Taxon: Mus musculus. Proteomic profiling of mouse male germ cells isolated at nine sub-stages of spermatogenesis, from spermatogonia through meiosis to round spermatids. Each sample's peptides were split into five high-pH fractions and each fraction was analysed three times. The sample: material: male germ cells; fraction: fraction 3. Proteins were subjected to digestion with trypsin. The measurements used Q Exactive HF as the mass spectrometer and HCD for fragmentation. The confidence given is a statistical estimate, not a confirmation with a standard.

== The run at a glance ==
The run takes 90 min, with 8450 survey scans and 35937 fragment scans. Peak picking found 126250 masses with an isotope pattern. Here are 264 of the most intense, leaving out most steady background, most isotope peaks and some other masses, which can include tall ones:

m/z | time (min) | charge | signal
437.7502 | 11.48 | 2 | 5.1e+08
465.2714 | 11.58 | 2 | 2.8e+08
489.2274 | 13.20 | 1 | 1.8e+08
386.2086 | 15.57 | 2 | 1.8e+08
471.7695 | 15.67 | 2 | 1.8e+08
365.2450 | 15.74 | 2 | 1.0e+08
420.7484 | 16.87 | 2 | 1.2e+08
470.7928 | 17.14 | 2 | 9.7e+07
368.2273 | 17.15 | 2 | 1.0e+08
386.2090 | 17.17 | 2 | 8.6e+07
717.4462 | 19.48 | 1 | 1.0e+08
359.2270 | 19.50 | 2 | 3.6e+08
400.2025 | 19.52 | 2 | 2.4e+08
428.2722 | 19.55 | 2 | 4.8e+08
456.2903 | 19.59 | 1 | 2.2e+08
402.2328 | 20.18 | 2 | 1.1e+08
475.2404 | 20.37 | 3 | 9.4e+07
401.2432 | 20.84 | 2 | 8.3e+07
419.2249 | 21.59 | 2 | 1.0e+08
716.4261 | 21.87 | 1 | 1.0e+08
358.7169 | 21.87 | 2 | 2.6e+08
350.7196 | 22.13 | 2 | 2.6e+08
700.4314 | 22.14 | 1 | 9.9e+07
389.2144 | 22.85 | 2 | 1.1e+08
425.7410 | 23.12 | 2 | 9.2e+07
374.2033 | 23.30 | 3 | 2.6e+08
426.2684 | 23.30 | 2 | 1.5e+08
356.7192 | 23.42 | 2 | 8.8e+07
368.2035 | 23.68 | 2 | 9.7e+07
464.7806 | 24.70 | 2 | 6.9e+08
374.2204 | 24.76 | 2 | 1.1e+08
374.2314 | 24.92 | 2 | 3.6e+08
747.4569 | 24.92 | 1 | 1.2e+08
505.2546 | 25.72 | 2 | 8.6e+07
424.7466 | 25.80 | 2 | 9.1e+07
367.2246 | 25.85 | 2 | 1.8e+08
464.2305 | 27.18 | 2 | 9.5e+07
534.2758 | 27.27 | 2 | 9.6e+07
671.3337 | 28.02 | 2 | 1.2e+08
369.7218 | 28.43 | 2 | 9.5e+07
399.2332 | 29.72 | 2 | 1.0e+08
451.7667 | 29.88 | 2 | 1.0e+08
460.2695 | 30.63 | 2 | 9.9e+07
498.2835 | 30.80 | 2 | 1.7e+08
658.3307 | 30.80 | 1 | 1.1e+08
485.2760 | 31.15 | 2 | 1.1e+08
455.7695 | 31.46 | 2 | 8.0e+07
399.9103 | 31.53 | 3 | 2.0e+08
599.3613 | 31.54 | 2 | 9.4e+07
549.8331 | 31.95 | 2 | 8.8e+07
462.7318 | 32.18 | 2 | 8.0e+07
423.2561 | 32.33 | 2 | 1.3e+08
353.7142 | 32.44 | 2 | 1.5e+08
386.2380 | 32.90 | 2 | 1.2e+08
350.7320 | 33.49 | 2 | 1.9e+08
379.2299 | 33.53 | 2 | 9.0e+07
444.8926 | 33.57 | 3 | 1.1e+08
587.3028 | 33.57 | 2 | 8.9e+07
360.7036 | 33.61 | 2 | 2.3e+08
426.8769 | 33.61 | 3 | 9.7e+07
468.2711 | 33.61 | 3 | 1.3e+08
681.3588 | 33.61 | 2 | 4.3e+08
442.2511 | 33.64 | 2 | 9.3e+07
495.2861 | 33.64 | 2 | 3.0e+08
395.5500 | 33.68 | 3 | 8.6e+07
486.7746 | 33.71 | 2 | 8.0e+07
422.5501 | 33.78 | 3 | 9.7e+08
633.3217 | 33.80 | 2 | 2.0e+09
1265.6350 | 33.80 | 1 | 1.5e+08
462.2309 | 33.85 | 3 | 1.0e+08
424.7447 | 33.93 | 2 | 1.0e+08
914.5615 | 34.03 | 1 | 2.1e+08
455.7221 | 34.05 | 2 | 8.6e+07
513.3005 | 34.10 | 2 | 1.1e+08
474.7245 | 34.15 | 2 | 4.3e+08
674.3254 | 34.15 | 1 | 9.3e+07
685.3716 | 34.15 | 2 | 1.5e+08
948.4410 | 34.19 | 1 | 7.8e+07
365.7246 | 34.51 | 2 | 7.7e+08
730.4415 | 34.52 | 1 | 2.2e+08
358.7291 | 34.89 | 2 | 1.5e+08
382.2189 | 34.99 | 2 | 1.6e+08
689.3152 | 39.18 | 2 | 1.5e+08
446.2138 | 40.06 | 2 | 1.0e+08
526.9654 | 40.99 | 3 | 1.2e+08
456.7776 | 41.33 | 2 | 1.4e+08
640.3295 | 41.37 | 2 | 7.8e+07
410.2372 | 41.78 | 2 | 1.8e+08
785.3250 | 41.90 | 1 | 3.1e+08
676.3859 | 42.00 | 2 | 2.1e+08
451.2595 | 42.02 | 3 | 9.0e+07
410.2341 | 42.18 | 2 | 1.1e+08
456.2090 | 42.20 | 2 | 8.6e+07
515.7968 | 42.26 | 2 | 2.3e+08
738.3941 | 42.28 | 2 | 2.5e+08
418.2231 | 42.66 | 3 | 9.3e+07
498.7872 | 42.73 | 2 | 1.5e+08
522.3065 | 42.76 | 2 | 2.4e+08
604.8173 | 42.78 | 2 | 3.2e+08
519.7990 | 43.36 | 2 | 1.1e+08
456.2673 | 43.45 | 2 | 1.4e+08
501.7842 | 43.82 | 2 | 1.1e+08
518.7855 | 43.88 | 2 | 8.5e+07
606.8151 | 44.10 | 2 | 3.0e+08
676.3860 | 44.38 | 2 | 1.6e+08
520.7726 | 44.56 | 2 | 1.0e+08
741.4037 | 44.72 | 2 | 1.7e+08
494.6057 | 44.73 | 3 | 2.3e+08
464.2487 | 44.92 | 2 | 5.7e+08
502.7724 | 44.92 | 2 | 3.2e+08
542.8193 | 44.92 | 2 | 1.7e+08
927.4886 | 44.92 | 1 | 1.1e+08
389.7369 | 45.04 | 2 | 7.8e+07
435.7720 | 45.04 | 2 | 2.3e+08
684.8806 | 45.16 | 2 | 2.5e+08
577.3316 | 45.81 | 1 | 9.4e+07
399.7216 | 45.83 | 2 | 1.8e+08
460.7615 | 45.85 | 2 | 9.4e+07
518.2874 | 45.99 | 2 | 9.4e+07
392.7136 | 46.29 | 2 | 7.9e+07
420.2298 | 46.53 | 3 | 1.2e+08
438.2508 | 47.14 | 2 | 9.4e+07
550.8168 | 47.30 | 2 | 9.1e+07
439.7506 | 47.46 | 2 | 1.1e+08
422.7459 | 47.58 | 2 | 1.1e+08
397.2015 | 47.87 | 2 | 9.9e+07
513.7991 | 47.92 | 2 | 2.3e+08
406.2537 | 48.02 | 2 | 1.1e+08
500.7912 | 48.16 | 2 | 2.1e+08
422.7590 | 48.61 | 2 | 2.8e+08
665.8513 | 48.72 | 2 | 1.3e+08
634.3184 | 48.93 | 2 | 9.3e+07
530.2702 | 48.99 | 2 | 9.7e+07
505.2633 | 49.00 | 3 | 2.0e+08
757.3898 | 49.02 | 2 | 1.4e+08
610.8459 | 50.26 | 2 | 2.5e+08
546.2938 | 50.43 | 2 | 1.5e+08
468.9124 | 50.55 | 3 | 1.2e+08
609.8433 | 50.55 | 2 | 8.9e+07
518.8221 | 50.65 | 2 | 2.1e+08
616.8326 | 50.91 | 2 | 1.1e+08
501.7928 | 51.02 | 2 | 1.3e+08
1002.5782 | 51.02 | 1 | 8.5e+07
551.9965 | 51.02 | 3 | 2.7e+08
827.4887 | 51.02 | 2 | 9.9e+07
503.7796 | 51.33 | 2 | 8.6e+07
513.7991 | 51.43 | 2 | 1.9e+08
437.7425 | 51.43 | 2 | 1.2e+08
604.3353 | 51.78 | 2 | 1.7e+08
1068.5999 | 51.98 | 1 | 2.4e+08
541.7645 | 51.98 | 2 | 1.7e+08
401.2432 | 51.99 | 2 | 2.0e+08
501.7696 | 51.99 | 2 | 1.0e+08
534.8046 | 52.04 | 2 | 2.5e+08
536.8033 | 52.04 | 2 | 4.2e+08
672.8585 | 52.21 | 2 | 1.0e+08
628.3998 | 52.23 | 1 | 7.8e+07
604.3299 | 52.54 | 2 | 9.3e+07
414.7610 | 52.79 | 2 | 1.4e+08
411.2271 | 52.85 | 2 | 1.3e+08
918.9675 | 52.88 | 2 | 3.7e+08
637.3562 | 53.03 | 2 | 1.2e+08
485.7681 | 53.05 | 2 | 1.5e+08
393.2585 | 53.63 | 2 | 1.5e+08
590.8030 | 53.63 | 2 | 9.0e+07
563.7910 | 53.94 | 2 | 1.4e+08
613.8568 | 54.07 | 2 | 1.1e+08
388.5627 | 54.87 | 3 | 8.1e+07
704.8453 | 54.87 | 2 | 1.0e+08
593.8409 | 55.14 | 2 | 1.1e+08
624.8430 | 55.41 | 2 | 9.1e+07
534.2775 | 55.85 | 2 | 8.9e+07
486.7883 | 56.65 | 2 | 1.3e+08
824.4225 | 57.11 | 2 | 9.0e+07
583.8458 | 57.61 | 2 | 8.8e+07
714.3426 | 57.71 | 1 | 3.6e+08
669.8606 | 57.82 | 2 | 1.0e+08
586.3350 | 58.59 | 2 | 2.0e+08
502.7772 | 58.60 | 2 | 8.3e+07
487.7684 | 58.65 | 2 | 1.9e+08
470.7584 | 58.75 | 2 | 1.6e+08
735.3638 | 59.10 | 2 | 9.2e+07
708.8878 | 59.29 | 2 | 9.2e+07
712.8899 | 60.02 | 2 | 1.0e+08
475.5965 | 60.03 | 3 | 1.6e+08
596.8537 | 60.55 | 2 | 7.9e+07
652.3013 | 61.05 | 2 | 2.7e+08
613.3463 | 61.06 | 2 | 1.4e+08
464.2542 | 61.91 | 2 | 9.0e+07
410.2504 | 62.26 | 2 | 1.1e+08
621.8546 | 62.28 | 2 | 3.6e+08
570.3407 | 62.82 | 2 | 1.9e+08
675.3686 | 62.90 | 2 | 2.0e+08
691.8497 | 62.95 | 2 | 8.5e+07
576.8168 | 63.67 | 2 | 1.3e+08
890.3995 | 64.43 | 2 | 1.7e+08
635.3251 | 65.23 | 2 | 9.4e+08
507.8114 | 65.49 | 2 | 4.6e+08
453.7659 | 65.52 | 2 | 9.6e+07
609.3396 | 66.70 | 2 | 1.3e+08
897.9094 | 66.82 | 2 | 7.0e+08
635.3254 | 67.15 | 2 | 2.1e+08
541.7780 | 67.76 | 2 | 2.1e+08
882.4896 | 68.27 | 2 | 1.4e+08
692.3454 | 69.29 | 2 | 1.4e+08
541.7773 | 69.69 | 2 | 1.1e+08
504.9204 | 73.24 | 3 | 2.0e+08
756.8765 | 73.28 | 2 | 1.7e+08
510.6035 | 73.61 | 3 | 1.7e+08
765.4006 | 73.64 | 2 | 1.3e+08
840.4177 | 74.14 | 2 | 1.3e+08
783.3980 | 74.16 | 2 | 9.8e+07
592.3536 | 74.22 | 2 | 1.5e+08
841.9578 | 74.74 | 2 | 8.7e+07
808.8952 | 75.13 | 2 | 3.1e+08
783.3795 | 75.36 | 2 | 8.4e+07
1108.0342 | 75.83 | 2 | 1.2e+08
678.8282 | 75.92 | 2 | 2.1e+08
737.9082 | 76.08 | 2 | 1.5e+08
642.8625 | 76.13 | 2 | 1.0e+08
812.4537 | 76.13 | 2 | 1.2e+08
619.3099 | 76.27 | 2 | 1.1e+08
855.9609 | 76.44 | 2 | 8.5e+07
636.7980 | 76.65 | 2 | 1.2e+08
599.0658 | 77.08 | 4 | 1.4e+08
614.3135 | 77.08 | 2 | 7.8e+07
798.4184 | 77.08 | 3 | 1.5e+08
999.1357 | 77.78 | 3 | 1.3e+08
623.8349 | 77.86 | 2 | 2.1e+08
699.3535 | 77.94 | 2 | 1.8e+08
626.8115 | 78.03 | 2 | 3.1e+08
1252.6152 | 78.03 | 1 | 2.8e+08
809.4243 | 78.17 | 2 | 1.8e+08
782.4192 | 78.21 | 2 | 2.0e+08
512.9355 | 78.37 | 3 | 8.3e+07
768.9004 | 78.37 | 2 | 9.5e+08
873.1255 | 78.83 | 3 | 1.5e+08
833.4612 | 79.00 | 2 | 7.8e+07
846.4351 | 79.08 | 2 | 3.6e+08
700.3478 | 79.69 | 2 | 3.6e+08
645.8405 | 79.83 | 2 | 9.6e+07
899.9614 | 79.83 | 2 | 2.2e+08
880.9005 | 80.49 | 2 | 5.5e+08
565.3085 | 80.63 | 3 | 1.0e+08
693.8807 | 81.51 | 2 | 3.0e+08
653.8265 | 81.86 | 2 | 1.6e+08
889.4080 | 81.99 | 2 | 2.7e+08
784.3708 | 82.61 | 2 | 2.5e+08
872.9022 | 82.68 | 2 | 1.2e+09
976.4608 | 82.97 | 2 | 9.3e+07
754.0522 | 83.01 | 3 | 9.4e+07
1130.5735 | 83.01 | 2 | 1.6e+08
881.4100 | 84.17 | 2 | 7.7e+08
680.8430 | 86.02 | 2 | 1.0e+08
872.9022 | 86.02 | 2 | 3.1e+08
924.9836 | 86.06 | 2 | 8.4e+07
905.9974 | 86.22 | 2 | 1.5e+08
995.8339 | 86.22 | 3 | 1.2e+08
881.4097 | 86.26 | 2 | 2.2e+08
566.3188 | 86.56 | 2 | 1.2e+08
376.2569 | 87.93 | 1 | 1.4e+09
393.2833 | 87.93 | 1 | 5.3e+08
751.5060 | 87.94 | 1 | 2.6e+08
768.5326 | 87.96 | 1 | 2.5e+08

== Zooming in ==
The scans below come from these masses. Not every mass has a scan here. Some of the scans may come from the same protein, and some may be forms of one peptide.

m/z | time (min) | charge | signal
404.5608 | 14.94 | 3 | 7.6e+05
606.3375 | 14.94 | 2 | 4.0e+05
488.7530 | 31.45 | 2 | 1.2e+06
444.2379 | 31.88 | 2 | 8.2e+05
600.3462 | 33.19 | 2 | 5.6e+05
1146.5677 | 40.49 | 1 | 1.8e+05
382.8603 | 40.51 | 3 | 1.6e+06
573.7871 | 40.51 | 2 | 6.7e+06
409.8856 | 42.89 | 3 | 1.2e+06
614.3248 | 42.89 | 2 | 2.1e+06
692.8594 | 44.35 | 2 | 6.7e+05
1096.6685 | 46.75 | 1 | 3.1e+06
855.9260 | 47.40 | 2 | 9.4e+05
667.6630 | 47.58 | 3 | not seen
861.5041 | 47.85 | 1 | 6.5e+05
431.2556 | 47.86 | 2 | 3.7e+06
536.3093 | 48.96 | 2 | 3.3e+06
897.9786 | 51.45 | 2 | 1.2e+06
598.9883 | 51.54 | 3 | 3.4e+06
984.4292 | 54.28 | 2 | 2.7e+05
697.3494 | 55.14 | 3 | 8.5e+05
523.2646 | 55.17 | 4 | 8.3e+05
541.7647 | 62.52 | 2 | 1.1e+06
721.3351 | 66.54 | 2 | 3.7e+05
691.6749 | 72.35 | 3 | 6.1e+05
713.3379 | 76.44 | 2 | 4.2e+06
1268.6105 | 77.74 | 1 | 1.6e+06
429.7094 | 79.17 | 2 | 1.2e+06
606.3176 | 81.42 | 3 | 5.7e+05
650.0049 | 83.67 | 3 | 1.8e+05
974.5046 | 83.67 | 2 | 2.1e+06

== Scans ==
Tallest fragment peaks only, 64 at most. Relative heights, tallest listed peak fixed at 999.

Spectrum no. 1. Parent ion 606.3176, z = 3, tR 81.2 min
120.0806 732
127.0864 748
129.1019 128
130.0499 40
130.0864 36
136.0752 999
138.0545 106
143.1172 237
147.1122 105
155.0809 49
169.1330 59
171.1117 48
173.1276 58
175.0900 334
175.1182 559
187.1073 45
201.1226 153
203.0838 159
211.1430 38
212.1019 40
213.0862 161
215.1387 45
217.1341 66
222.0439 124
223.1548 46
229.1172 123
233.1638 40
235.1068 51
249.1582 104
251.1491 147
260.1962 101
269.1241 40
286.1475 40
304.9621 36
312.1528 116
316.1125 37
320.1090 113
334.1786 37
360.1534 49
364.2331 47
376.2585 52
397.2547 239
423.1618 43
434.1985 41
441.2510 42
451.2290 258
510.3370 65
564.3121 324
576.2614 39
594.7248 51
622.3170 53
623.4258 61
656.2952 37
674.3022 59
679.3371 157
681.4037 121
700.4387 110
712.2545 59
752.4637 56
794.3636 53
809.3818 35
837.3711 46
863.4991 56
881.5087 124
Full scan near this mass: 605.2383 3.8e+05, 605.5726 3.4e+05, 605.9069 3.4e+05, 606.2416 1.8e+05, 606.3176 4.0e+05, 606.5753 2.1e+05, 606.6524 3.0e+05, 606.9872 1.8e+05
What each peak is: {"120.0806": "immonium F", "129.1019": "y1-H2O", "130.0864": "y1-NH3", "136.0752": "immonium Y", "147.1122": "y1", "217.1341": "a2", "260.1962": "y2", "312.1528": "PDV internal", "360.1534": "b3", "364.2331": "IIH internal", "397.2547": "y3", "441.2510": "y7++", "510.3370": "y4", "623.4258": "y5", "656.2952": "b7-H2O", "752.4637": "y6", "809.3818": "a8", "837.3711": "b8", "863.4991": "y7-H2O", "881.5087": "y7"}
Ranked matches:
1. FPDVASGYVEEIIHLK 0.99
Protein: E3 ubiquitin-protein ligase RNF216 (Rnf216, P58283)

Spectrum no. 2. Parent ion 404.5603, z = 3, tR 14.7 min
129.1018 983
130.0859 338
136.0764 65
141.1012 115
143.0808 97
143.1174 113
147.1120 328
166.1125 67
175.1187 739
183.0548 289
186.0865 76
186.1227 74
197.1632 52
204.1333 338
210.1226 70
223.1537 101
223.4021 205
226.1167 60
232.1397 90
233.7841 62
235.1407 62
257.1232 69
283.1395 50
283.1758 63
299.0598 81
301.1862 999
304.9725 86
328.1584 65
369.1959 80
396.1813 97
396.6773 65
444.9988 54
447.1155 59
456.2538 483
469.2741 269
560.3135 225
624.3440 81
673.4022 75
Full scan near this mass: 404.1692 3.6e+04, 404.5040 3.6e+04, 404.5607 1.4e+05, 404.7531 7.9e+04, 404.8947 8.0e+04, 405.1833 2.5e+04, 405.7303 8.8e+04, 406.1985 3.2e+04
What each peak is: {"129.1018": "y1-H2O", "130.0859": "y1-NH3", "143.0808": "AA internal", "147.1120": "y1", "186.0865": "AGG internal", "186.1227": "y2-H2O", "204.1333": "y2", "226.1167": "APG internal", "235.1407": "y5++", "257.1232": "AAGG internal", "283.1758": "y3-H2O", "301.1862": "y3", "456.2538": "b6", "469.2741": "y5", "624.3440": "b8-H2O"}
Ranked matches:
1. KAAGGAVSTPAPGK 0.90
Protein: Nucleolar and coiled-body phosphoprotein 1 (Nolc1, E9Q5C9)

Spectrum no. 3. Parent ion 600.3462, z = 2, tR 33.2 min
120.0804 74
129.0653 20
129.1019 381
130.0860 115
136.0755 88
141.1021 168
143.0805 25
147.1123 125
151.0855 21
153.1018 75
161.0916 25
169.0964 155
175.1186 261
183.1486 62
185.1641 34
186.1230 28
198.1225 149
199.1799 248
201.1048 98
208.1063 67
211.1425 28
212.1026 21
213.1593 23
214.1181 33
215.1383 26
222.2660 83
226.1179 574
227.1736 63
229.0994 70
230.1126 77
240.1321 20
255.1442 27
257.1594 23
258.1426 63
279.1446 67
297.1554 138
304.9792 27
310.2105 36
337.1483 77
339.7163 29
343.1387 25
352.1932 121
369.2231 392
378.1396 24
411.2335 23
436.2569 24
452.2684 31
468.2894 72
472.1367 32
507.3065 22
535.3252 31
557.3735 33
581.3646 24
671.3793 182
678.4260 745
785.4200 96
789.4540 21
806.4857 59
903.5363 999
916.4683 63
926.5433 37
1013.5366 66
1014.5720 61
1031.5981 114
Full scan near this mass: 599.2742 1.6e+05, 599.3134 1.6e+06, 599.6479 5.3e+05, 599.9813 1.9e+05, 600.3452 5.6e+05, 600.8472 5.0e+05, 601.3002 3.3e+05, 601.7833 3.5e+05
What each peak is: {"141.1021": "a2", "151.0855": "b2-H2O", "169.0964": "b2", "175.1186": "y1", "183.1486": "PI-CO internal", "185.1641": "IV-CO internal", "198.1225": "PQ-CO internal", "211.1425": "PI internal", "213.1593": "IV internal", "226.1179": "PQ internal", "255.1442": "y2-NH3", "279.1446": "b3-H2O", "297.1554": "b3", "310.2105": "PIV internal", "339.7163": "y6++", "352.1932": "y3-NH3", "369.2231": "y3", "436.2569": "PQPI internal", "452.2684": "y8++", "468.2894": "y4", "535.3252": "PQPIV internal", "678.4260": "y6", "789.4540": "y7-NH3", "806.4857": "y7", "903.5363": "y8", "1014.5720": "y9-NH3", "1031.5981": "y9"}
Ranked matches:
1. APQPQPIVPPR 0.99
Protein: Histone-lysine N-methyltransferase KMT5C (Kmt5c, Q6Q783)

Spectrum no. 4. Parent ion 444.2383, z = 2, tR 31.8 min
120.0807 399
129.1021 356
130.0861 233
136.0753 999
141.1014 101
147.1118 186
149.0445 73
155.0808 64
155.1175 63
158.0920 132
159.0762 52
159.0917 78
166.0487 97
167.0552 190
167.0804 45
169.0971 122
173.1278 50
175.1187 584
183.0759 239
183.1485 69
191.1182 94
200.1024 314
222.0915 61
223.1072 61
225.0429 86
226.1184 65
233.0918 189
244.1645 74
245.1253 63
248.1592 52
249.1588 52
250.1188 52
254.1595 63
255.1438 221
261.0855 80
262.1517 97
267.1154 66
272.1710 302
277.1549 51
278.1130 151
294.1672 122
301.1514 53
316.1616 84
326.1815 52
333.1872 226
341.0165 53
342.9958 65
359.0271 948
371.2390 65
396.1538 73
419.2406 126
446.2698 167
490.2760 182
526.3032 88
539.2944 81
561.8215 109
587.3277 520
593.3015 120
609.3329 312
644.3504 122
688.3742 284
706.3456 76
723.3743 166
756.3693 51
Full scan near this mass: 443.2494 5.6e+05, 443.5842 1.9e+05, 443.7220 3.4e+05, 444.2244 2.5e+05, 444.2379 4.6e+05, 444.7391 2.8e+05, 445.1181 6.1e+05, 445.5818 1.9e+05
What each peak is: {"120.0807": "immonium F", "158.0920": "y1-NH3", "175.1187": "y1", "183.0759": "b2-NH3", "200.1024": "b2", "254.1595": "y2-H2O", "255.1438": "y2-NH3", "272.1710": "y2", "294.1672": "y5++", "301.1514": "b3", "419.2406": "y3", "490.2760": "y4", "587.3277": "y5", "688.3742": "y6"}
Ranked matches:
1. AQTPAFPR 0.99
Protein: Helicase POLQ-like (Helq, Q2VPA6)

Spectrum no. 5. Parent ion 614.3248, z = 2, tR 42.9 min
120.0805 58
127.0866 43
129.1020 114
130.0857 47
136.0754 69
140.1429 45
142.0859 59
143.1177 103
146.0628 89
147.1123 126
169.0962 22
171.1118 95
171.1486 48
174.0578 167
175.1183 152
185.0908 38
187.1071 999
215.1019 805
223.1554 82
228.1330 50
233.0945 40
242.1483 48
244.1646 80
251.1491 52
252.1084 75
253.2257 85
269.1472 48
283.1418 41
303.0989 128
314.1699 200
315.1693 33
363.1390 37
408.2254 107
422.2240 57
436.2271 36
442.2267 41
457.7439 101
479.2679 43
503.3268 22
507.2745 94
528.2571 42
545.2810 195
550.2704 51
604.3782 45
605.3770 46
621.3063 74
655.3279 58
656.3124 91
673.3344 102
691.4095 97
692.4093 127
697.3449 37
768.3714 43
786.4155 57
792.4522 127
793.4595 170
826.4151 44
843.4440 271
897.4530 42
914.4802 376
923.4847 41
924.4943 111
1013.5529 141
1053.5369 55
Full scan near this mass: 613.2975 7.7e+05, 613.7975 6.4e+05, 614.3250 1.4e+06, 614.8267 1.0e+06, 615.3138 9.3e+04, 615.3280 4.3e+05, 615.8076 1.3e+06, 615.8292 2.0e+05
What each peak is: {"120.0805": "immonium F", "129.1020": "y1-H2O", "130.0857": "y1-NH3", "143.1177": "VA-CO internal", "147.1123": "y1", "171.1118": "VA internal", "187.1071": "a2", "215.1019": "b2", "228.1330": "VAG internal", "242.1483": "IQ internal", "252.1084": "HN internal", "314.1699": "b3", "408.2254": "y3", "422.2240": "y7++", "436.2271": "GIQH internal", "442.2267": "b5", "457.7439": "y8++", "507.2745": "y9++", "528.2571": "y4-NH3", "545.2810": "y4", "656.3124": "y5-NH3", "673.3344": "y5", "786.4155": "y6", "826.4151": "y7-NH3", "843.4440": "y7", "897.4530": "y8-NH3", "914.4802": "y8", "1013.5529": "y9"}
Ranked matches:
1. DVVAGIQHNFK 0.99
Protein: 5'-nucleotidase domain-containing protein 1 (Nt5dc1, Q8C5P5)

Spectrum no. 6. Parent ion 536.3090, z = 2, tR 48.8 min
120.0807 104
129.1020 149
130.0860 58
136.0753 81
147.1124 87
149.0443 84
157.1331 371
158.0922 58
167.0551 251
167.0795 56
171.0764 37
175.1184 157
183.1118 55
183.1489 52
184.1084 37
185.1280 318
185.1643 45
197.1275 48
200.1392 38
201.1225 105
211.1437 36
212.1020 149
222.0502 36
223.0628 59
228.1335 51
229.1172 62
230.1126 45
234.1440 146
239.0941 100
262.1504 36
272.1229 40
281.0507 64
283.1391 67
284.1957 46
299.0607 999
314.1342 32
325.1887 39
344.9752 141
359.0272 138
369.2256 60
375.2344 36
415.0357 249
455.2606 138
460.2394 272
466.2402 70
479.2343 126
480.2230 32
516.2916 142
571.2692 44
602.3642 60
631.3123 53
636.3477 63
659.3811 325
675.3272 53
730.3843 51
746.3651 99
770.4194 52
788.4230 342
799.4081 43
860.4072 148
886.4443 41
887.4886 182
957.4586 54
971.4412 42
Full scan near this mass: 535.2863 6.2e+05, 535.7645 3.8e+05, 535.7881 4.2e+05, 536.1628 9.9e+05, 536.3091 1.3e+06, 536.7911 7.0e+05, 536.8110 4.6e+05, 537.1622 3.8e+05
What each peak is: {"157.1331": "a2", "158.0922": "y1-NH3", "175.1184": "y1", "185.1280": "b2", "228.1335": "GGI internal", "262.1504": "y2", "284.1957": "b3", "375.2344": "y3", "602.3642": "y6", "659.3811": "y7", "770.4194": "y8-H2O", "788.4230": "y8", "887.4886": "y9"}
Ranked matches:
1. ALVEGGGILSR 0.99
Protein: Laminin subunit beta-2 (Lamb2, Q61292)
Probable co-eluting peptide: VGDYGIGFSR (2+), giving b3 272.1229, y4 466.2402, y6 636.3477, y7 799.4081

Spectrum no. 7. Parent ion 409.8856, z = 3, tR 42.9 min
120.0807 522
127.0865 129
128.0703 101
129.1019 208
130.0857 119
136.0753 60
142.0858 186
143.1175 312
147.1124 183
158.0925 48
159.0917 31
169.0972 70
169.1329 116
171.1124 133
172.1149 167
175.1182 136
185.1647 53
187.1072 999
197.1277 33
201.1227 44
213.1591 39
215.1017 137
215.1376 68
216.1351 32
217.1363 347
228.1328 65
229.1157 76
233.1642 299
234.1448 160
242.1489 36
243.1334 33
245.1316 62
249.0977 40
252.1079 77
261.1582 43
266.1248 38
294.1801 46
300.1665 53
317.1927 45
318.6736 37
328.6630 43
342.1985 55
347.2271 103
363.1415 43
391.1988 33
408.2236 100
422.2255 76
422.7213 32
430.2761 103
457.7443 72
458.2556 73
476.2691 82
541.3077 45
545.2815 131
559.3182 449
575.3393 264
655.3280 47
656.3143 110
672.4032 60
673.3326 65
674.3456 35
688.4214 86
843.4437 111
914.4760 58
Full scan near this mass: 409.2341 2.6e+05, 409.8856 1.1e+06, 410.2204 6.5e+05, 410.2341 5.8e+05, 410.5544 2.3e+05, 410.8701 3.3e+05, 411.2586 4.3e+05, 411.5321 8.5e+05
The same neutral mass as scan 5, at another charge and at about the same time. Shared peaks include scan 5's y1, y3, y4, y5, y7, y7++, y8 and y8++.
What each peak is: {"120.0807": "immonium F", "129.1019": "y1-H2O", "130.0857": "y1-NH3", "147.1124": "y1", "187.1072": "a2", "215.1017": "b2", "228.1328": "VAG internal", "242.1489": "AGI internal", "294.1801": "y2", "328.6630": "y5-NH3++", "391.1988": "y3-NH3", "408.2236": "y3", "422.2255": "y7++", "457.7443": "y8++", "545.2815": "y4", "656.3143": "y5-NH3", "673.3326": "y5", "843.4437": "y7", "914.4760": "y8"}
Ranked matches:
1. DVVAGIQHNFK 0.99
Protein: 5'-nucleotidase domain-containing protein 1 (Nt5dc1, Q8C5P5)

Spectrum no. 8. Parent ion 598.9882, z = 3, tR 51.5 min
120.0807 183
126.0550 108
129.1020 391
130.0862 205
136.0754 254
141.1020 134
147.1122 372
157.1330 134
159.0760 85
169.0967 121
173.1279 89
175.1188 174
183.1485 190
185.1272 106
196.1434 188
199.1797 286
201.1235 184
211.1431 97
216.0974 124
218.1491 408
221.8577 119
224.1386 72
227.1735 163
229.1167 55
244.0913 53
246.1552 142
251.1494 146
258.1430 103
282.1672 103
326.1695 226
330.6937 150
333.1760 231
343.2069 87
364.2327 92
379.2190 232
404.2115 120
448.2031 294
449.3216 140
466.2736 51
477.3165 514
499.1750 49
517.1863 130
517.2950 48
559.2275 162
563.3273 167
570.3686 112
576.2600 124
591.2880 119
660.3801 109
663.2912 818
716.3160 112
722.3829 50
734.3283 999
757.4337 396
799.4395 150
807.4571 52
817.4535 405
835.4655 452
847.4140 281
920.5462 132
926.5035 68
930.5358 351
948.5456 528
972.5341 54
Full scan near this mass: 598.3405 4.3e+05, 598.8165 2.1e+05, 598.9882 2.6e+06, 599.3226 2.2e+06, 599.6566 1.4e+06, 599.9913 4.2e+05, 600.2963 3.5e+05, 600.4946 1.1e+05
What each peak is: {"129.1020": "y1-H2O", "130.0862": "y1-NH3", "147.1122": "y1", "157.1330": "LA-CO internal", "159.0760": "AS internal", "185.1272": "LA internal", "199.1797": "a2", "201.1235": "y2-NH3", "216.0974": "SQ internal", "218.1491": "y2", "227.1735": "b2", "244.0913": "QD internal", "251.1494": "IH internal", "333.1760": "y3", "364.2327": "IIH internal", "448.2031": "y4", "449.3216": "a4", "477.3165": "b4", "576.2600": "y5", "663.2912": "y6", "716.3160": "y7-H2O", "734.3283": "y7", "817.4535": "b8-H2O", "835.4655": "b8", "847.4140": "y8", "920.5462": "a9", "930.5358": "b9-H2O", "948.5456": "b9"}
Ranked matches:
1. LIIHPSSSLLASQDDAK 0.99
Protein: E3 ubiquitin-protein ligase RNF216 (Rnf216, P58283)

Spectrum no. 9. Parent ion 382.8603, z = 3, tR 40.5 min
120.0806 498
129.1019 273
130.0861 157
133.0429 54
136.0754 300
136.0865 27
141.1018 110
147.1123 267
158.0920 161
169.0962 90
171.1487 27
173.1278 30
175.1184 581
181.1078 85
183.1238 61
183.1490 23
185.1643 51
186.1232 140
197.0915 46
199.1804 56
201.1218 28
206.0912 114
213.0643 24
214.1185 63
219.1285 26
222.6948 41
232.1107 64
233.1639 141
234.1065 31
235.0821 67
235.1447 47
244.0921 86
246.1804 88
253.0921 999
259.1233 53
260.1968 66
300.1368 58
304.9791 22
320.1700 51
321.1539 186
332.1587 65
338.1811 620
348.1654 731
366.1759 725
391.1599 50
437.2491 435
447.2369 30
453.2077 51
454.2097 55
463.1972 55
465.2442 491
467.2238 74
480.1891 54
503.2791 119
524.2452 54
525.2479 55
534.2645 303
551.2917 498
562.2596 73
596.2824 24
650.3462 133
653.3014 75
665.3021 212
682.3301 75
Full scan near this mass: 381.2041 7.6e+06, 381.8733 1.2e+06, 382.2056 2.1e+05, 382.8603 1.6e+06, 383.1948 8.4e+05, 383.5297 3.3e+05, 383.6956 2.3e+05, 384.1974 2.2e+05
What each peak is: {"136.0754": "immonium Y", "158.0920": "y1-NH3", "175.1184": "y1", "186.1232": "NV-CO internal", "214.1185": "NV internal", "219.1285": "y3++", "235.0821": "b2-H2O", "253.0921": "b2", "320.1700": "y2-H2O", "321.1539": "y2-NH3", "338.1811": "y2", "348.1654": "b3-H2O", "366.1759": "b3", "437.2491": "y3", "447.2369": "b4-H2O", "465.2442": "b4", "534.2645": "y4-NH3", "551.2917": "y4", "596.2824": "b5", "665.3021": "y5-NH3", "682.3301": "y5"}
Ranked matches:
1. HDLVMNVYR 0.99
Protein: Fatty acid synthase (Fasn, P19096)

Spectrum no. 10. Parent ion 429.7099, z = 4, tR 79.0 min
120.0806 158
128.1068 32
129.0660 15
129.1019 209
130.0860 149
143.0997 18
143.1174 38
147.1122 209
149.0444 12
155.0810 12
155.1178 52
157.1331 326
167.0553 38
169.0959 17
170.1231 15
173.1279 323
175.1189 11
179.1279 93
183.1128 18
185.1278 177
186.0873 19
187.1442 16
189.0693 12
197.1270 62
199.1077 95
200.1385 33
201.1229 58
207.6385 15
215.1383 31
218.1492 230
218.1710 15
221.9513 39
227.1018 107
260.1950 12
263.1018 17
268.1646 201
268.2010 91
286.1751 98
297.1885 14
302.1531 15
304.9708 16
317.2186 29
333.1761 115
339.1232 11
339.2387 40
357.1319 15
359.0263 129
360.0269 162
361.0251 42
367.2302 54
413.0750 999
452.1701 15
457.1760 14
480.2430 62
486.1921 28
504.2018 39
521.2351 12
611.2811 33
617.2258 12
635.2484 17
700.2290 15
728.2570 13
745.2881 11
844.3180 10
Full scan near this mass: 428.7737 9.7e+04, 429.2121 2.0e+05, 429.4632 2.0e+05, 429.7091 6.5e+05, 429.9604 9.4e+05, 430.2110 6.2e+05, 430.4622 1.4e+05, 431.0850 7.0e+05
What each peak is: {"120.0806": "immonium F", "129.1019": "y1-H2O", "130.0860": "y1-NH3", "147.1122": "y1", "157.1331": "a2", "185.1278": "b2", "200.1385": "y2-H2O", "201.1229": "y2-NH3", "218.1492": "y2", "268.1646": "b3-H2O", "286.1751": "b3", "339.1232": "y3-H2O", "357.1319": "y3", "367.2302": "b4-H2O", "486.1921": "y4-H2O", "504.2018": "y4", "617.2258": "y5-H2O", "745.2881": "y6-H2O"}
Ranked matches:
1. ALTVPELTQQMFDAK with an aluminium ion in place of three protons (+23.958 Da) (unlocalised) 0.90
Protein: Tubulin beta-4B chain (Tubb4b, P68372) (or a close relative)

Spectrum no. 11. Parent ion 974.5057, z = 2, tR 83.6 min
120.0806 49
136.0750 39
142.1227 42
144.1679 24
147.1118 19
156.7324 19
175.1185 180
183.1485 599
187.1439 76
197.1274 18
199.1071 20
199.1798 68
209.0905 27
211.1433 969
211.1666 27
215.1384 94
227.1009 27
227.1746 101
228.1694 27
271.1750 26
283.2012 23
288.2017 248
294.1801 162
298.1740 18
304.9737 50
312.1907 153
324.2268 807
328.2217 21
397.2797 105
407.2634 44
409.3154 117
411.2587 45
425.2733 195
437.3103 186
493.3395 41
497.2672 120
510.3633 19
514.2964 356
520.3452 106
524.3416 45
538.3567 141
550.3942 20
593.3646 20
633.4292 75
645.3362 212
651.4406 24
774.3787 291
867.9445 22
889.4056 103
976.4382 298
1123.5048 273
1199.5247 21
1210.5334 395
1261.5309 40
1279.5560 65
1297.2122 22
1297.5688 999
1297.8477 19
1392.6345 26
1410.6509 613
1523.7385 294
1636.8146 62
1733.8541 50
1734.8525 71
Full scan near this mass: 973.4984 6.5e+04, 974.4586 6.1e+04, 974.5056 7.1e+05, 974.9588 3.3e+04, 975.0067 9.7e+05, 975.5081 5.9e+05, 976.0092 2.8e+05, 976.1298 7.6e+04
What each peak is: {"120.0806": "immonium F", "175.1185": "y1", "183.1485": "PL-CO internal", "187.1439": "a2", "197.1274": "b2-H2O", "199.1071": "TP internal", "199.1798": "LL-CO internal", "209.0905": "PE-H2O internal", "211.1433": "PL internal", "215.1384": "b2", "227.1009": "PE internal", "227.1746": "LL internal", "271.1750": "y2-NH3", "288.2017": "y2", "294.1801": "b3-H2O", "312.1907": "b3", "324.2268": "PLL internal", "397.2797": "a4", "407.2634": "b4-H2O", "425.2733": "b4", "437.3103": "PLLL internal", "497.2672": "y4-NH3", "510.3633": "a5", "514.2964": "y4", "520.3452": "b5-H2O", "524.3416": "PLLLS internal", "538.3567": "b5", "633.4292": "b6-H2O", "645.3362": "y5", "651.4406": "b6", "774.3787": "y6", "889.4056": "y7", "976.4382": "y8", "1123.5048": "y9", "1210.5334": "y10", "1279.5560": "y11-H2O", "1297.5688": "y11", "1392.6345": "y12-H2O", "1410.6509": "y12", "1523.7385": "y13", "1636.8146": "y14"}
Ranked matches:
1. LTPLLLSSFSDEMPEIR 0.99
Protein: Dynein axonemal assembly factor 5 (Dnaaf5, B9EJR8)

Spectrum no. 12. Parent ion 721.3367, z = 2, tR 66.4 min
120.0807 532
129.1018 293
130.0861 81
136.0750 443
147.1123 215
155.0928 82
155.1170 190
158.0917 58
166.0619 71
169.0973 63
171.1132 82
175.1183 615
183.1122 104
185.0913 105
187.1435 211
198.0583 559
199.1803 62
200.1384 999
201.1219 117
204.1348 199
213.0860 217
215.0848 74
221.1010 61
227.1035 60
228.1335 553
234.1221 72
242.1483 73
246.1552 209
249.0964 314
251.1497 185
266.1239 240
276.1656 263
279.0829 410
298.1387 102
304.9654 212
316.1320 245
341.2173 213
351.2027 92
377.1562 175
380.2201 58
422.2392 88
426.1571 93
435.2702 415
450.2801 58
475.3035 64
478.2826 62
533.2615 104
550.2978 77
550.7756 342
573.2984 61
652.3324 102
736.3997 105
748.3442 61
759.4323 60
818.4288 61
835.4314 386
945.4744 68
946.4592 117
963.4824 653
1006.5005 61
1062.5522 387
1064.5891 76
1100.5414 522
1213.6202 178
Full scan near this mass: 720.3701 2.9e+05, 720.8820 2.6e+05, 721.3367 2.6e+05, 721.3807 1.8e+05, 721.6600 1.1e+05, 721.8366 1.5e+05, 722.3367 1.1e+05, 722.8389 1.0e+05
What each peak is: {"120.0807": "immonium F", "129.1018": "y1-H2O", "130.0861": "y1-NH3", "147.1123": "y1", "204.1348": "y2", "215.0848": "b2-CH4SO", "279.0829": "b2", "316.1320": "b3-CH4SO", "351.2027": "y3", "422.2392": "y4", "573.2984": "y11-H2O++", "652.3324": "y6", "818.4288": "y8-H2O", "1062.5522": "y10"}
Ranked matches:
1. MM[+15.9949]TPEALTEAFGK 0.60
2. M[+15.9949]MTPEALTEAFGK 0.40
Too few site-determining ions to place the modification firmly.
Protein: 5'-nucleotidase domain-containing protein 1 (Nt5dc1, Q8C5P5)
Probable co-eluting peptide: NLLHQDAVDLFR (2+), giving y1 175.1183, b2 228.1335, b3 341.2173, y3 435.2702, y4 550.2978, y7 835.4314, b9 1006.5005, y9 1100.5414

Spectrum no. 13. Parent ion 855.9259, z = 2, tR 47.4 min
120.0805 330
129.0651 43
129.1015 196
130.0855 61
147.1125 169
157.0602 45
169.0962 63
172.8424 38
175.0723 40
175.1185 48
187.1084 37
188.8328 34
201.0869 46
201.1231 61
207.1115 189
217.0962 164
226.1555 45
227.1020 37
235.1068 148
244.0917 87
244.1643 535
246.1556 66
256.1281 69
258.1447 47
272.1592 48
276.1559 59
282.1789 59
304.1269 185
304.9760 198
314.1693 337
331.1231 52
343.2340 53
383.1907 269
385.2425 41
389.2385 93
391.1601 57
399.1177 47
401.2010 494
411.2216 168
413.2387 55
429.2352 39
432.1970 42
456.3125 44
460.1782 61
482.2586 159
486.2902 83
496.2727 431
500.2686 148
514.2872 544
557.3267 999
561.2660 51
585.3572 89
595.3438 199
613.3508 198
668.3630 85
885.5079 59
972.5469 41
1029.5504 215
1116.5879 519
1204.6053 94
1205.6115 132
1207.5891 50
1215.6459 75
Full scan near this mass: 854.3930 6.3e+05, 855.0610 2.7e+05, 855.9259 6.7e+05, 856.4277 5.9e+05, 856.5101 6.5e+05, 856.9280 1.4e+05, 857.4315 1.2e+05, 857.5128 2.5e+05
What each peak is: {"120.0805": "immonium F", "129.1015": "y1-H2O", "130.0855": "y1-NH3", "147.1125": "y1", "207.1115": "a2", "217.0962": "b2-H2O", "235.1068": "b2", "258.1447": "y2-H2O", "276.1559": "y2", "282.1789": "PAL internal", "304.1269": "b3-H2O", "314.1693": "ALE internal", "389.2385": "y3", "391.1601": "b4-H2O", "411.2216": "PALE internal", "557.3267": "y5", "668.3630": "y6-NH3", "885.5079": "y8", "972.5469": "y9", "1029.5504": "y10", "1116.5879": "y11", "1215.6459": "y12"}
Ranked matches:
1. FSSSSVSGSSLQPALEK 0.99
Protein: Acrosomal protein KIAA1210 (Kiaa1210, E9Q0C6)

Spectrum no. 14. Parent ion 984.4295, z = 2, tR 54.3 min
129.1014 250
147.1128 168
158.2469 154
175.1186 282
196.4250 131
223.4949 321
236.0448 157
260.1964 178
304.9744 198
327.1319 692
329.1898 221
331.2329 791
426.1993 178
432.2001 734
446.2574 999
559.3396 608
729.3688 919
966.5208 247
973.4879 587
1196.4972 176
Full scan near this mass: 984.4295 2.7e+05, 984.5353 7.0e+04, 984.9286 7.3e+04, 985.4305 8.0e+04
What each peak is: none made
Ranked matches: unknown

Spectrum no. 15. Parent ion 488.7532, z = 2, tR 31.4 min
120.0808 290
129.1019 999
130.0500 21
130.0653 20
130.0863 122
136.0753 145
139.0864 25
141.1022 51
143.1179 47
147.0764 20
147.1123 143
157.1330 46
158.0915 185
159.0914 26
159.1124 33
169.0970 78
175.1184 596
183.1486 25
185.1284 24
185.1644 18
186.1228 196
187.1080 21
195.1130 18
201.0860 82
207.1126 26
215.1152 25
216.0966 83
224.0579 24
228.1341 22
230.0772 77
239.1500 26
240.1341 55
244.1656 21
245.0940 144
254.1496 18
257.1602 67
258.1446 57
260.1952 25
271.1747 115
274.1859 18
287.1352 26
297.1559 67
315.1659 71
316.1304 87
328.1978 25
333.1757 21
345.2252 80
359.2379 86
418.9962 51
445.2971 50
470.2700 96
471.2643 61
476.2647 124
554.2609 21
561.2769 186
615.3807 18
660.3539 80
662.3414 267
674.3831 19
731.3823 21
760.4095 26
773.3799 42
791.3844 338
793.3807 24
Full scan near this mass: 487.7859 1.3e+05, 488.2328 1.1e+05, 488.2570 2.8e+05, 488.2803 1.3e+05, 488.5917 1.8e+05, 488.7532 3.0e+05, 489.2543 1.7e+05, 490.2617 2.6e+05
What each peak is: {"158.0915": "y1-NH3", "159.0914": "immonium W", "169.0970": "b2-NH3", "175.1184": "y1", "186.1228": "b2", "257.1602": "y2-NH3", "274.1859": "y2", "297.1559": "b3-H2O", "315.1659": "b3", "328.1978": "y3-NH3", "345.2252": "y3", "476.2647": "y4", "662.3414": "y5", "773.3799": "y6-H2O", "791.3844": "y6"}
Ranked matches:
1. GKEWMAVR 0.99
Protein: E3 ubiquitin-protein ligase RNF216 (Rnf216, P58283)

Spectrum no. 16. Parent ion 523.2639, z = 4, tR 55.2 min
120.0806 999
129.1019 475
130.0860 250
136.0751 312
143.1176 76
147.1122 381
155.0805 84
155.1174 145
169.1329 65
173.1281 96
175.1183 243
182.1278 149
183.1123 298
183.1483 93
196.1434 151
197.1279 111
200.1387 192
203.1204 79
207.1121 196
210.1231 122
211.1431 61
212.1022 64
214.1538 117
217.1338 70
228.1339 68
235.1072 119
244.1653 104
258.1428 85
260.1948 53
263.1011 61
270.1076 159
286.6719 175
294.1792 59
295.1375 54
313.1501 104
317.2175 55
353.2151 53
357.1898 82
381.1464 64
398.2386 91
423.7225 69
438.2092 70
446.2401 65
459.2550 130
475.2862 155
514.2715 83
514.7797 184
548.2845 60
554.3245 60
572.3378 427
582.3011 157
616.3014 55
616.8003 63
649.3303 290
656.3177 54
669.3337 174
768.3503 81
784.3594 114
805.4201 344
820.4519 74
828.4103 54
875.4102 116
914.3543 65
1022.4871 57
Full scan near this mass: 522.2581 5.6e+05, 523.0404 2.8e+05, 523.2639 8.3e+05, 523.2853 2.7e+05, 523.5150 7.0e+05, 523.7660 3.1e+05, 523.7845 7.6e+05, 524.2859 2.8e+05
What each peak is: {"120.0806": "immonium F", "129.1019": "y1-H2O", "130.0860": "y1-NH3", "147.1122": "y1", "200.1387": "a2", "210.1231": "b2-H2O", "228.1339": "b2", "260.1948": "y2", "270.1076": "DPG internal", "286.6719": "y6++", "313.1501": "PGTG internal", "317.2175": "y3", "357.1898": "b3-H2O", "475.2862": "y5", "554.3245": "y6-H2O", "572.3378": "y6", "616.3014": "b10-H2O++", "616.8003": "b10-H2O++ M+1"}
Ranked matches:
1. QVFPLFHHQDPGDPGTGIK 0.90
Protein: Nonsense-mediated mRNA decay factor SMG8 (Smg8, Q8VE18)

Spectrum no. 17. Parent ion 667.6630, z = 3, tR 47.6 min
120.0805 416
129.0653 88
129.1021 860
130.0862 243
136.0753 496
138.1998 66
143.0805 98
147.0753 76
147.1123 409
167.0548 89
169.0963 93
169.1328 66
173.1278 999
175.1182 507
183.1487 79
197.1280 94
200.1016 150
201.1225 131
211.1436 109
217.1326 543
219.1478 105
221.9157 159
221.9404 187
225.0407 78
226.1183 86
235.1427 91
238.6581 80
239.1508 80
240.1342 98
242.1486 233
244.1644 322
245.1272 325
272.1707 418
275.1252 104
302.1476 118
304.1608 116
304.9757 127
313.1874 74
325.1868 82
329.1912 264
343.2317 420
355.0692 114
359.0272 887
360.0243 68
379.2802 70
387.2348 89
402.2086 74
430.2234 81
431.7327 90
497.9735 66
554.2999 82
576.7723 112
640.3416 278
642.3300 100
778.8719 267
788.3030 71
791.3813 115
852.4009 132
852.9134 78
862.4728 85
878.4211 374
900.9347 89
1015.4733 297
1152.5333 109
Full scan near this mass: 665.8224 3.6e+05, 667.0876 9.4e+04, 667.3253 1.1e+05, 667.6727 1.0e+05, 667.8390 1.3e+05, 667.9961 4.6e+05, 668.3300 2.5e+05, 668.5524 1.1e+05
What each peak is: {"120.0805": "immonium F", "136.0753": "immonium Y", "173.1278": "a2", "175.1182": "y1", "201.1225": "b2", "242.1486": "GIA internal", "302.1476": "PFG internal", "304.1608": "y2", "576.7723": "y10++", "778.8719": "y14++", "791.3813": "y7", "852.4009": "y15++", "878.4211": "y8", "900.9347": "y16++", "1015.4733": "y9", "1152.5333": "y10"}
Ranked matches:
1. TVPFGIAYHHSGLTSEER 0.99
Protein: Helicase POLQ-like (Helq, Q2VPA6)

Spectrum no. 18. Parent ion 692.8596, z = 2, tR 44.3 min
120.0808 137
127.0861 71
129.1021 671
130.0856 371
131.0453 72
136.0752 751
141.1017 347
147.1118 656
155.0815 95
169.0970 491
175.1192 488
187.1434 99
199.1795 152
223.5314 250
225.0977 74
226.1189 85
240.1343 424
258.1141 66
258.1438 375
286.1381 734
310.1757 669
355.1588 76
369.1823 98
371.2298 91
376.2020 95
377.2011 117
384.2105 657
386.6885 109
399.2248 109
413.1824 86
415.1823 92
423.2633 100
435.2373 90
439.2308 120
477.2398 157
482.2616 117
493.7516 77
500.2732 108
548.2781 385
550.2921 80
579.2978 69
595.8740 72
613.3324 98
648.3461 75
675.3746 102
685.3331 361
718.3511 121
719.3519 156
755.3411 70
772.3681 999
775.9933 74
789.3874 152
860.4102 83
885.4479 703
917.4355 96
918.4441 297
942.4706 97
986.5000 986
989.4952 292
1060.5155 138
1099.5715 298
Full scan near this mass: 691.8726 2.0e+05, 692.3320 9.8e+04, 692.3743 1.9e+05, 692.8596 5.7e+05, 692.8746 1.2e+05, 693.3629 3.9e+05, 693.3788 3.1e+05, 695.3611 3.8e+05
What each peak is: {"175.1192": "y1", "225.0977": "SH internal", "258.1438": "a3", "286.1381": "b3", "371.2298": "a4", "386.6885": "y7++", "399.2248": "b4", "439.2308": "TISH internal", "477.2398": "y4", "482.2616": "b5-H2O", "493.7516": "y9++", "500.2732": "b5", "548.2781": "y5", "550.2921": "y10++", "685.3331": "y6", "755.3411": "y7-NH3", "772.3681": "y7", "885.4479": "y8", "986.5000": "y9", "1099.5715": "y10"}
Ranked matches:
1. N[+0.9840]GILTISHATSNR 0.98
Protein: Arf-GAP with SH3 domain, ANK repeat and PH domain-containing protein 1 (Asap1, Q9QWY8)

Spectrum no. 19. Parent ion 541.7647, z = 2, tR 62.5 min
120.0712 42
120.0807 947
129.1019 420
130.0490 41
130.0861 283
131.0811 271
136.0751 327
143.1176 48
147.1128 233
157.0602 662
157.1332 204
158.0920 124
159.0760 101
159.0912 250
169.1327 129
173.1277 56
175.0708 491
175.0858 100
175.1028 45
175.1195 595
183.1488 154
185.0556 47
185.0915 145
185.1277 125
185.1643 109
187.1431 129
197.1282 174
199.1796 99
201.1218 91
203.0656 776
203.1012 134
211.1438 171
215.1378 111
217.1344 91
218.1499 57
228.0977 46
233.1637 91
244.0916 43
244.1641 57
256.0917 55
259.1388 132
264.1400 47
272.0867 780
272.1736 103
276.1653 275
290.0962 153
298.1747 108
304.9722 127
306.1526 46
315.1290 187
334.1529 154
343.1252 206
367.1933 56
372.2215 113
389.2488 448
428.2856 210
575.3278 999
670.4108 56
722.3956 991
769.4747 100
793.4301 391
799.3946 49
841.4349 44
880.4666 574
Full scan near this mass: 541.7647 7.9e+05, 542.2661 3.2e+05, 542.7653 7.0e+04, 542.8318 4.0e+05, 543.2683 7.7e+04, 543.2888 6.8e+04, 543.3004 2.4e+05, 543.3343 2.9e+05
What each peak is: {"120.0807": "immonium F", "131.0811": "SA-CO internal", "158.0920": "y1-NH3", "159.0760": "SA internal", "159.0912": "immonium W", "175.0708": "a2", "175.1195": "y1", "185.0556": "b2-H2O", "187.1431": "LT-CO internal", "197.1282": "LT-H2O internal", "203.0656": "b2", "215.1378": "LT internal", "259.1388": "y2-NH3", "272.0867": "b3-H2O", "276.1653": "y2", "290.0962": "b3", "334.1529": "FW internal", "343.1252": "b4-H2O", "372.2215": "y3-NH3", "389.2488": "y3", "575.3278": "y4", "722.3956": "y5", "793.4301": "y6", "880.4666": "y7"}
Ranked matches:
1. SDSAFWLTR 0.99
Protein: F-box only protein 47 (Fbxo47, A2A6H3)

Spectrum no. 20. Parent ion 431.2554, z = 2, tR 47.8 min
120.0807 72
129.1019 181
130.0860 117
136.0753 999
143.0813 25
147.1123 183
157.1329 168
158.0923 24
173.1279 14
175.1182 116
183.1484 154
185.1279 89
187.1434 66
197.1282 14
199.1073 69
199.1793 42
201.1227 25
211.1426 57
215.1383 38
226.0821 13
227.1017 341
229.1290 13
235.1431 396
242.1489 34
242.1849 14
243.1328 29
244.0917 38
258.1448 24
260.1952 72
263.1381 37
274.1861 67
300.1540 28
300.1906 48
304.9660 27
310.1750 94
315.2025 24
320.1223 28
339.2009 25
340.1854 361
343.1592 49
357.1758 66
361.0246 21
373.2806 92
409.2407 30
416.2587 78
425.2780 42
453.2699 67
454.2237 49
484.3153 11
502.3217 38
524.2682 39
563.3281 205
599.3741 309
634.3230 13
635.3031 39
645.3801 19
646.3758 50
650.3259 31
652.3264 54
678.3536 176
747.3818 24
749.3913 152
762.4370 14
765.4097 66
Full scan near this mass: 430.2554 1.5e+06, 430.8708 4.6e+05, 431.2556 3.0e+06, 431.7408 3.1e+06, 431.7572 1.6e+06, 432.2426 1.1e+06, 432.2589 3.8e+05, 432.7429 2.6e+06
What each peak is: {"129.1019": "y1-H2O", "130.0860": "y1-NH3", "136.0753": "immonium Y", "147.1123": "y1", "235.1431": "a2", "242.1849": "y2-H2O", "260.1952": "y2", "263.1381": "b2", "300.1906": "y5++", "340.1854": "PEL internal", "373.2806": "y3", "453.2699": "PELL internal", "484.3153": "y4-H2O", "502.3217": "y4", "599.3741": "y5", "762.4370": "y6"}
Ranked matches:
1. VYPELLK 0.99
Protein: Dynein axonemal assembly factor 5 (Dnaaf5, B9EJR8)

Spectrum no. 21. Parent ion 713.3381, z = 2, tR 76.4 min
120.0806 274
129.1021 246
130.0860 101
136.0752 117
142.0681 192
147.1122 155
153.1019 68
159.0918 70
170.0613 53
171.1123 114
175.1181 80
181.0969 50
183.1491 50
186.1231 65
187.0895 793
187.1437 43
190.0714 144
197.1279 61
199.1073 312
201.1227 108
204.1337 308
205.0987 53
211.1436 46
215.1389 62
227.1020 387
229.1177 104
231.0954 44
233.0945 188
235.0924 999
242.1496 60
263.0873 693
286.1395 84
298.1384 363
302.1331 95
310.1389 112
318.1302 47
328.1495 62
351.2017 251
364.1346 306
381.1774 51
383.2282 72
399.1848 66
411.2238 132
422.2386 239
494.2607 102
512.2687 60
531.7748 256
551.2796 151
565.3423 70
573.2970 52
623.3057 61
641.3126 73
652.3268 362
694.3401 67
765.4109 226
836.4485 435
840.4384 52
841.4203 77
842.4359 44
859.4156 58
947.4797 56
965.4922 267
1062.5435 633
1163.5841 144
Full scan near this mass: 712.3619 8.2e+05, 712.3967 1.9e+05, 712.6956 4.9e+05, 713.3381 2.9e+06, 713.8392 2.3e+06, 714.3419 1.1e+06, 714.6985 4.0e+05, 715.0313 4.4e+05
What each peak is: {"120.0806": "immonium F", "129.1021": "y1-H2O", "130.0860": "y1-NH3", "147.1122": "y1", "171.1123": "TP-CO internal", "181.0969": "TP-H2O internal", "186.1231": "y2-H2O", "187.1437": "LT-CO internal", "197.1279": "LT-H2O internal", "199.1073": "TP internal", "204.1337": "y2", "205.0987": "MT-CO internal", "215.1389": "LT internal", "227.1020": "PE internal", "231.0954": "TE internal", "233.0945": "MT internal", "235.0924": "a2", "263.0873": "b2", "298.1384": "PEA internal", "302.1331": "TEA internal", "310.1389": "TPE-H2O internal", "328.1495": "TPE internal", "351.2017": "y3", "364.1346": "b3", "399.1848": "TPEA internal", "411.2238": "PEAL internal", "422.2386": "y4", "512.2687": "PEALT internal", "531.7748": "y10++", "551.2796": "y5", "573.2970": "y11-H2O++", "641.3126": "PEALTE internal", "652.3268": "y6", "765.4109": "y7", "836.4485": "y8", "947.4797": "y9-H2O", "965.4922": "y9", "1062.5435": "y10", "1163.5841": "y11"}
Ranked matches:
1. MMTPEALTEAFGK 0.99
Protein: 5'-nucleotidase domain-containing protein 1 (Nt5dc1, Q8C5P5)

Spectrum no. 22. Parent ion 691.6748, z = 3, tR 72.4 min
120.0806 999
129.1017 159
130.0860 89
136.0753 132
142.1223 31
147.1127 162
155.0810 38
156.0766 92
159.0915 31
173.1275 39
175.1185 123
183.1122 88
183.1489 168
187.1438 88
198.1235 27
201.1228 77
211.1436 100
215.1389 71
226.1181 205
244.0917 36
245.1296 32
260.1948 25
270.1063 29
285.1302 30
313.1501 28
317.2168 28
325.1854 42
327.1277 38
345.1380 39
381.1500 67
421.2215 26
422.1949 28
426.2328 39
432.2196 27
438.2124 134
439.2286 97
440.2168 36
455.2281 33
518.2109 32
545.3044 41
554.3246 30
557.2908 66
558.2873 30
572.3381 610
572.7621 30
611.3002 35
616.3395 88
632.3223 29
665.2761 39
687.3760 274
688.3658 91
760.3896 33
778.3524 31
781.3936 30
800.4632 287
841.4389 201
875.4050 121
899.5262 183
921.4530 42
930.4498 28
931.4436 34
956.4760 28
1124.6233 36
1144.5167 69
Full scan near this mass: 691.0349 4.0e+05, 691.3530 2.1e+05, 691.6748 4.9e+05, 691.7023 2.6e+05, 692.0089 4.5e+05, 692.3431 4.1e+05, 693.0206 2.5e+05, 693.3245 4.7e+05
Compared with scan 16, the neutral mass is about 17.02 Da lighter. Shared peaks include scan 16's y1, y2, y3 and y6.
What each peak is: {"120.0806": "immonium F", "129.1017": "y1-H2O", "130.0860": "y1-NH3", "147.1127": "y1", "155.0810": "PG internal", "183.1122": "a2", "183.1489": "PL-CO internal", "201.1228": "y4-NH3++", "211.1436": "PL internal", "244.0917": "QD internal", "245.1296": "FP internal", "260.1948": "y2", "270.1063": "DPG internal", "313.1501": "PGTG internal", "317.2168": "y3", "327.1277": "GDPG internal", "381.1500": "HQD internal", "421.2215": "y9++", "422.1949": "FHH internal", "426.2328": "PGTGI internal", "455.2281": "b4", "518.2109": "HHQD internal", "554.3246": "y6-H2O", "572.3381": "y6", "611.3002": "y12++", "687.3760": "y7", "760.3896": "PLFHHQ internal", "841.4389": "y9", "956.4760": "y10"}
Ranked matches:
1. [-17.0265]-QVFPLFHHQDPGDPGTGIK 0.99
Protein: Nonsense-mediated mRNA decay factor SMG8 (Smg8, Q8VE18)

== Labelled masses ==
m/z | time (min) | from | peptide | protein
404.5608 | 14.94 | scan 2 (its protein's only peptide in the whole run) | KAAGGAVSTPAPGK | Nolc1 (rests on one peptide)
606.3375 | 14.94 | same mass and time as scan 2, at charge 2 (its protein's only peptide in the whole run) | KAAGGAVSTPAPGK | Nolc1 (rests on one peptide)
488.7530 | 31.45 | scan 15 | GKEWMAVR | Rnf216
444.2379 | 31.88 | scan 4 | AQTPAFPR | Helq
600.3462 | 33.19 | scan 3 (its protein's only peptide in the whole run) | APQPQPIVPPR | Kmt5c (rests on one peptide)
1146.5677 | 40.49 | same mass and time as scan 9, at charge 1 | HDLVMNVYR | Fasn
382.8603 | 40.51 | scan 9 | HDLVMNVYR | Fasn
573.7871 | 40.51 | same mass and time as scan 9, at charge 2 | HDLVMNVYR | Fasn
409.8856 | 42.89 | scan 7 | DVVAGIQHNFK | Nt5dc1
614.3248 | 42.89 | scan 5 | DVVAGIQHNFK | Nt5dc1
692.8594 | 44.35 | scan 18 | N[+0.9840]GILTISHATSNR | Asap1
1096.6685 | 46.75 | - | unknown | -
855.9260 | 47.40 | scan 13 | FSSSSVSGSSLQPALEK | Kiaa1210
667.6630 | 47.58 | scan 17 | TVPFGIAYHHSGLTSEER | Helq
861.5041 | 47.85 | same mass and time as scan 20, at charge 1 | VYPELLK | Dnaaf5
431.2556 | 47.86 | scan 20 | VYPELLK | Dnaaf5
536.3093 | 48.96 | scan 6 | ALVEGGGILSR | Lamb2
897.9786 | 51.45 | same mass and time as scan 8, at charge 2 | LIIHPSSSLLASQDDAK | Rnf216
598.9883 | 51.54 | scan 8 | LIIHPSSSLLASQDDAK | Rnf216
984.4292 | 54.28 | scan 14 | unknown | -
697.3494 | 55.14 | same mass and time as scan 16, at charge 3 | QVFPLFHHQDPGDPGTGIK | Smg8
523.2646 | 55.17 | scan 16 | QVFPLFHHQDPGDPGTGIK | Smg8
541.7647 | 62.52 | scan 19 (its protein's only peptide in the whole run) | SDSAFWLTR | Fbxo47 (rests on one peptide)
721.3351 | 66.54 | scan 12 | MM[+15.9949]TPEALTEAFGK (site uncertain) | Nt5dc1
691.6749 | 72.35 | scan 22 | [-17.0265]-QVFPLFHHQDPGDPGTGIK | Smg8
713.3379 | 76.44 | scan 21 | MMTPEALTEAFGK | Nt5dc1
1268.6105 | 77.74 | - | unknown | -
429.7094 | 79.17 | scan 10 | ALTVPELTQQMFDAK + an aluminium ion in place of three protons (+23.958 Da) (site open) | Tubb4b (or a close relative)
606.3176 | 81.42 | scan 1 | FPDVASGYVEEIIHLK | Rnf216
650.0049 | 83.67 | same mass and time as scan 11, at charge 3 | LTPLLLSSFSDEMPEIR | Dnaaf5
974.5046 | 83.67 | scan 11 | LTPLLLSSFSDEMPEIR | Dnaaf5

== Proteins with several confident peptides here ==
- Scans 1, 8 and 15: 3 peptides of E3 ubiquitin-protein ligase RNF216 (Rnf216, P58283). These scans cover residues 21-28, 283-298 and 323-339 of its 853 residues.
- Scans 4 and 17: 2 peptides of Helicase POLQ-like (Helq, Q2VPA6). These scans cover residues 238-245 and 594-611 of its 1069 residues.
- Scans 5, 7, 12 and 21: 2 peptides of 5'-nucleotidase domain-containing protein 1 (Nt5dc1, Q8C5P5). These scans cover residues 93-105 and 171-181 of its 467 residues.
- Scans 11 and 20: 2 peptides of Dynein axonemal assembly factor 5 (Dnaaf5, B9EJR8). These scans cover residues 284-300 and 742-748 of its 853 residues.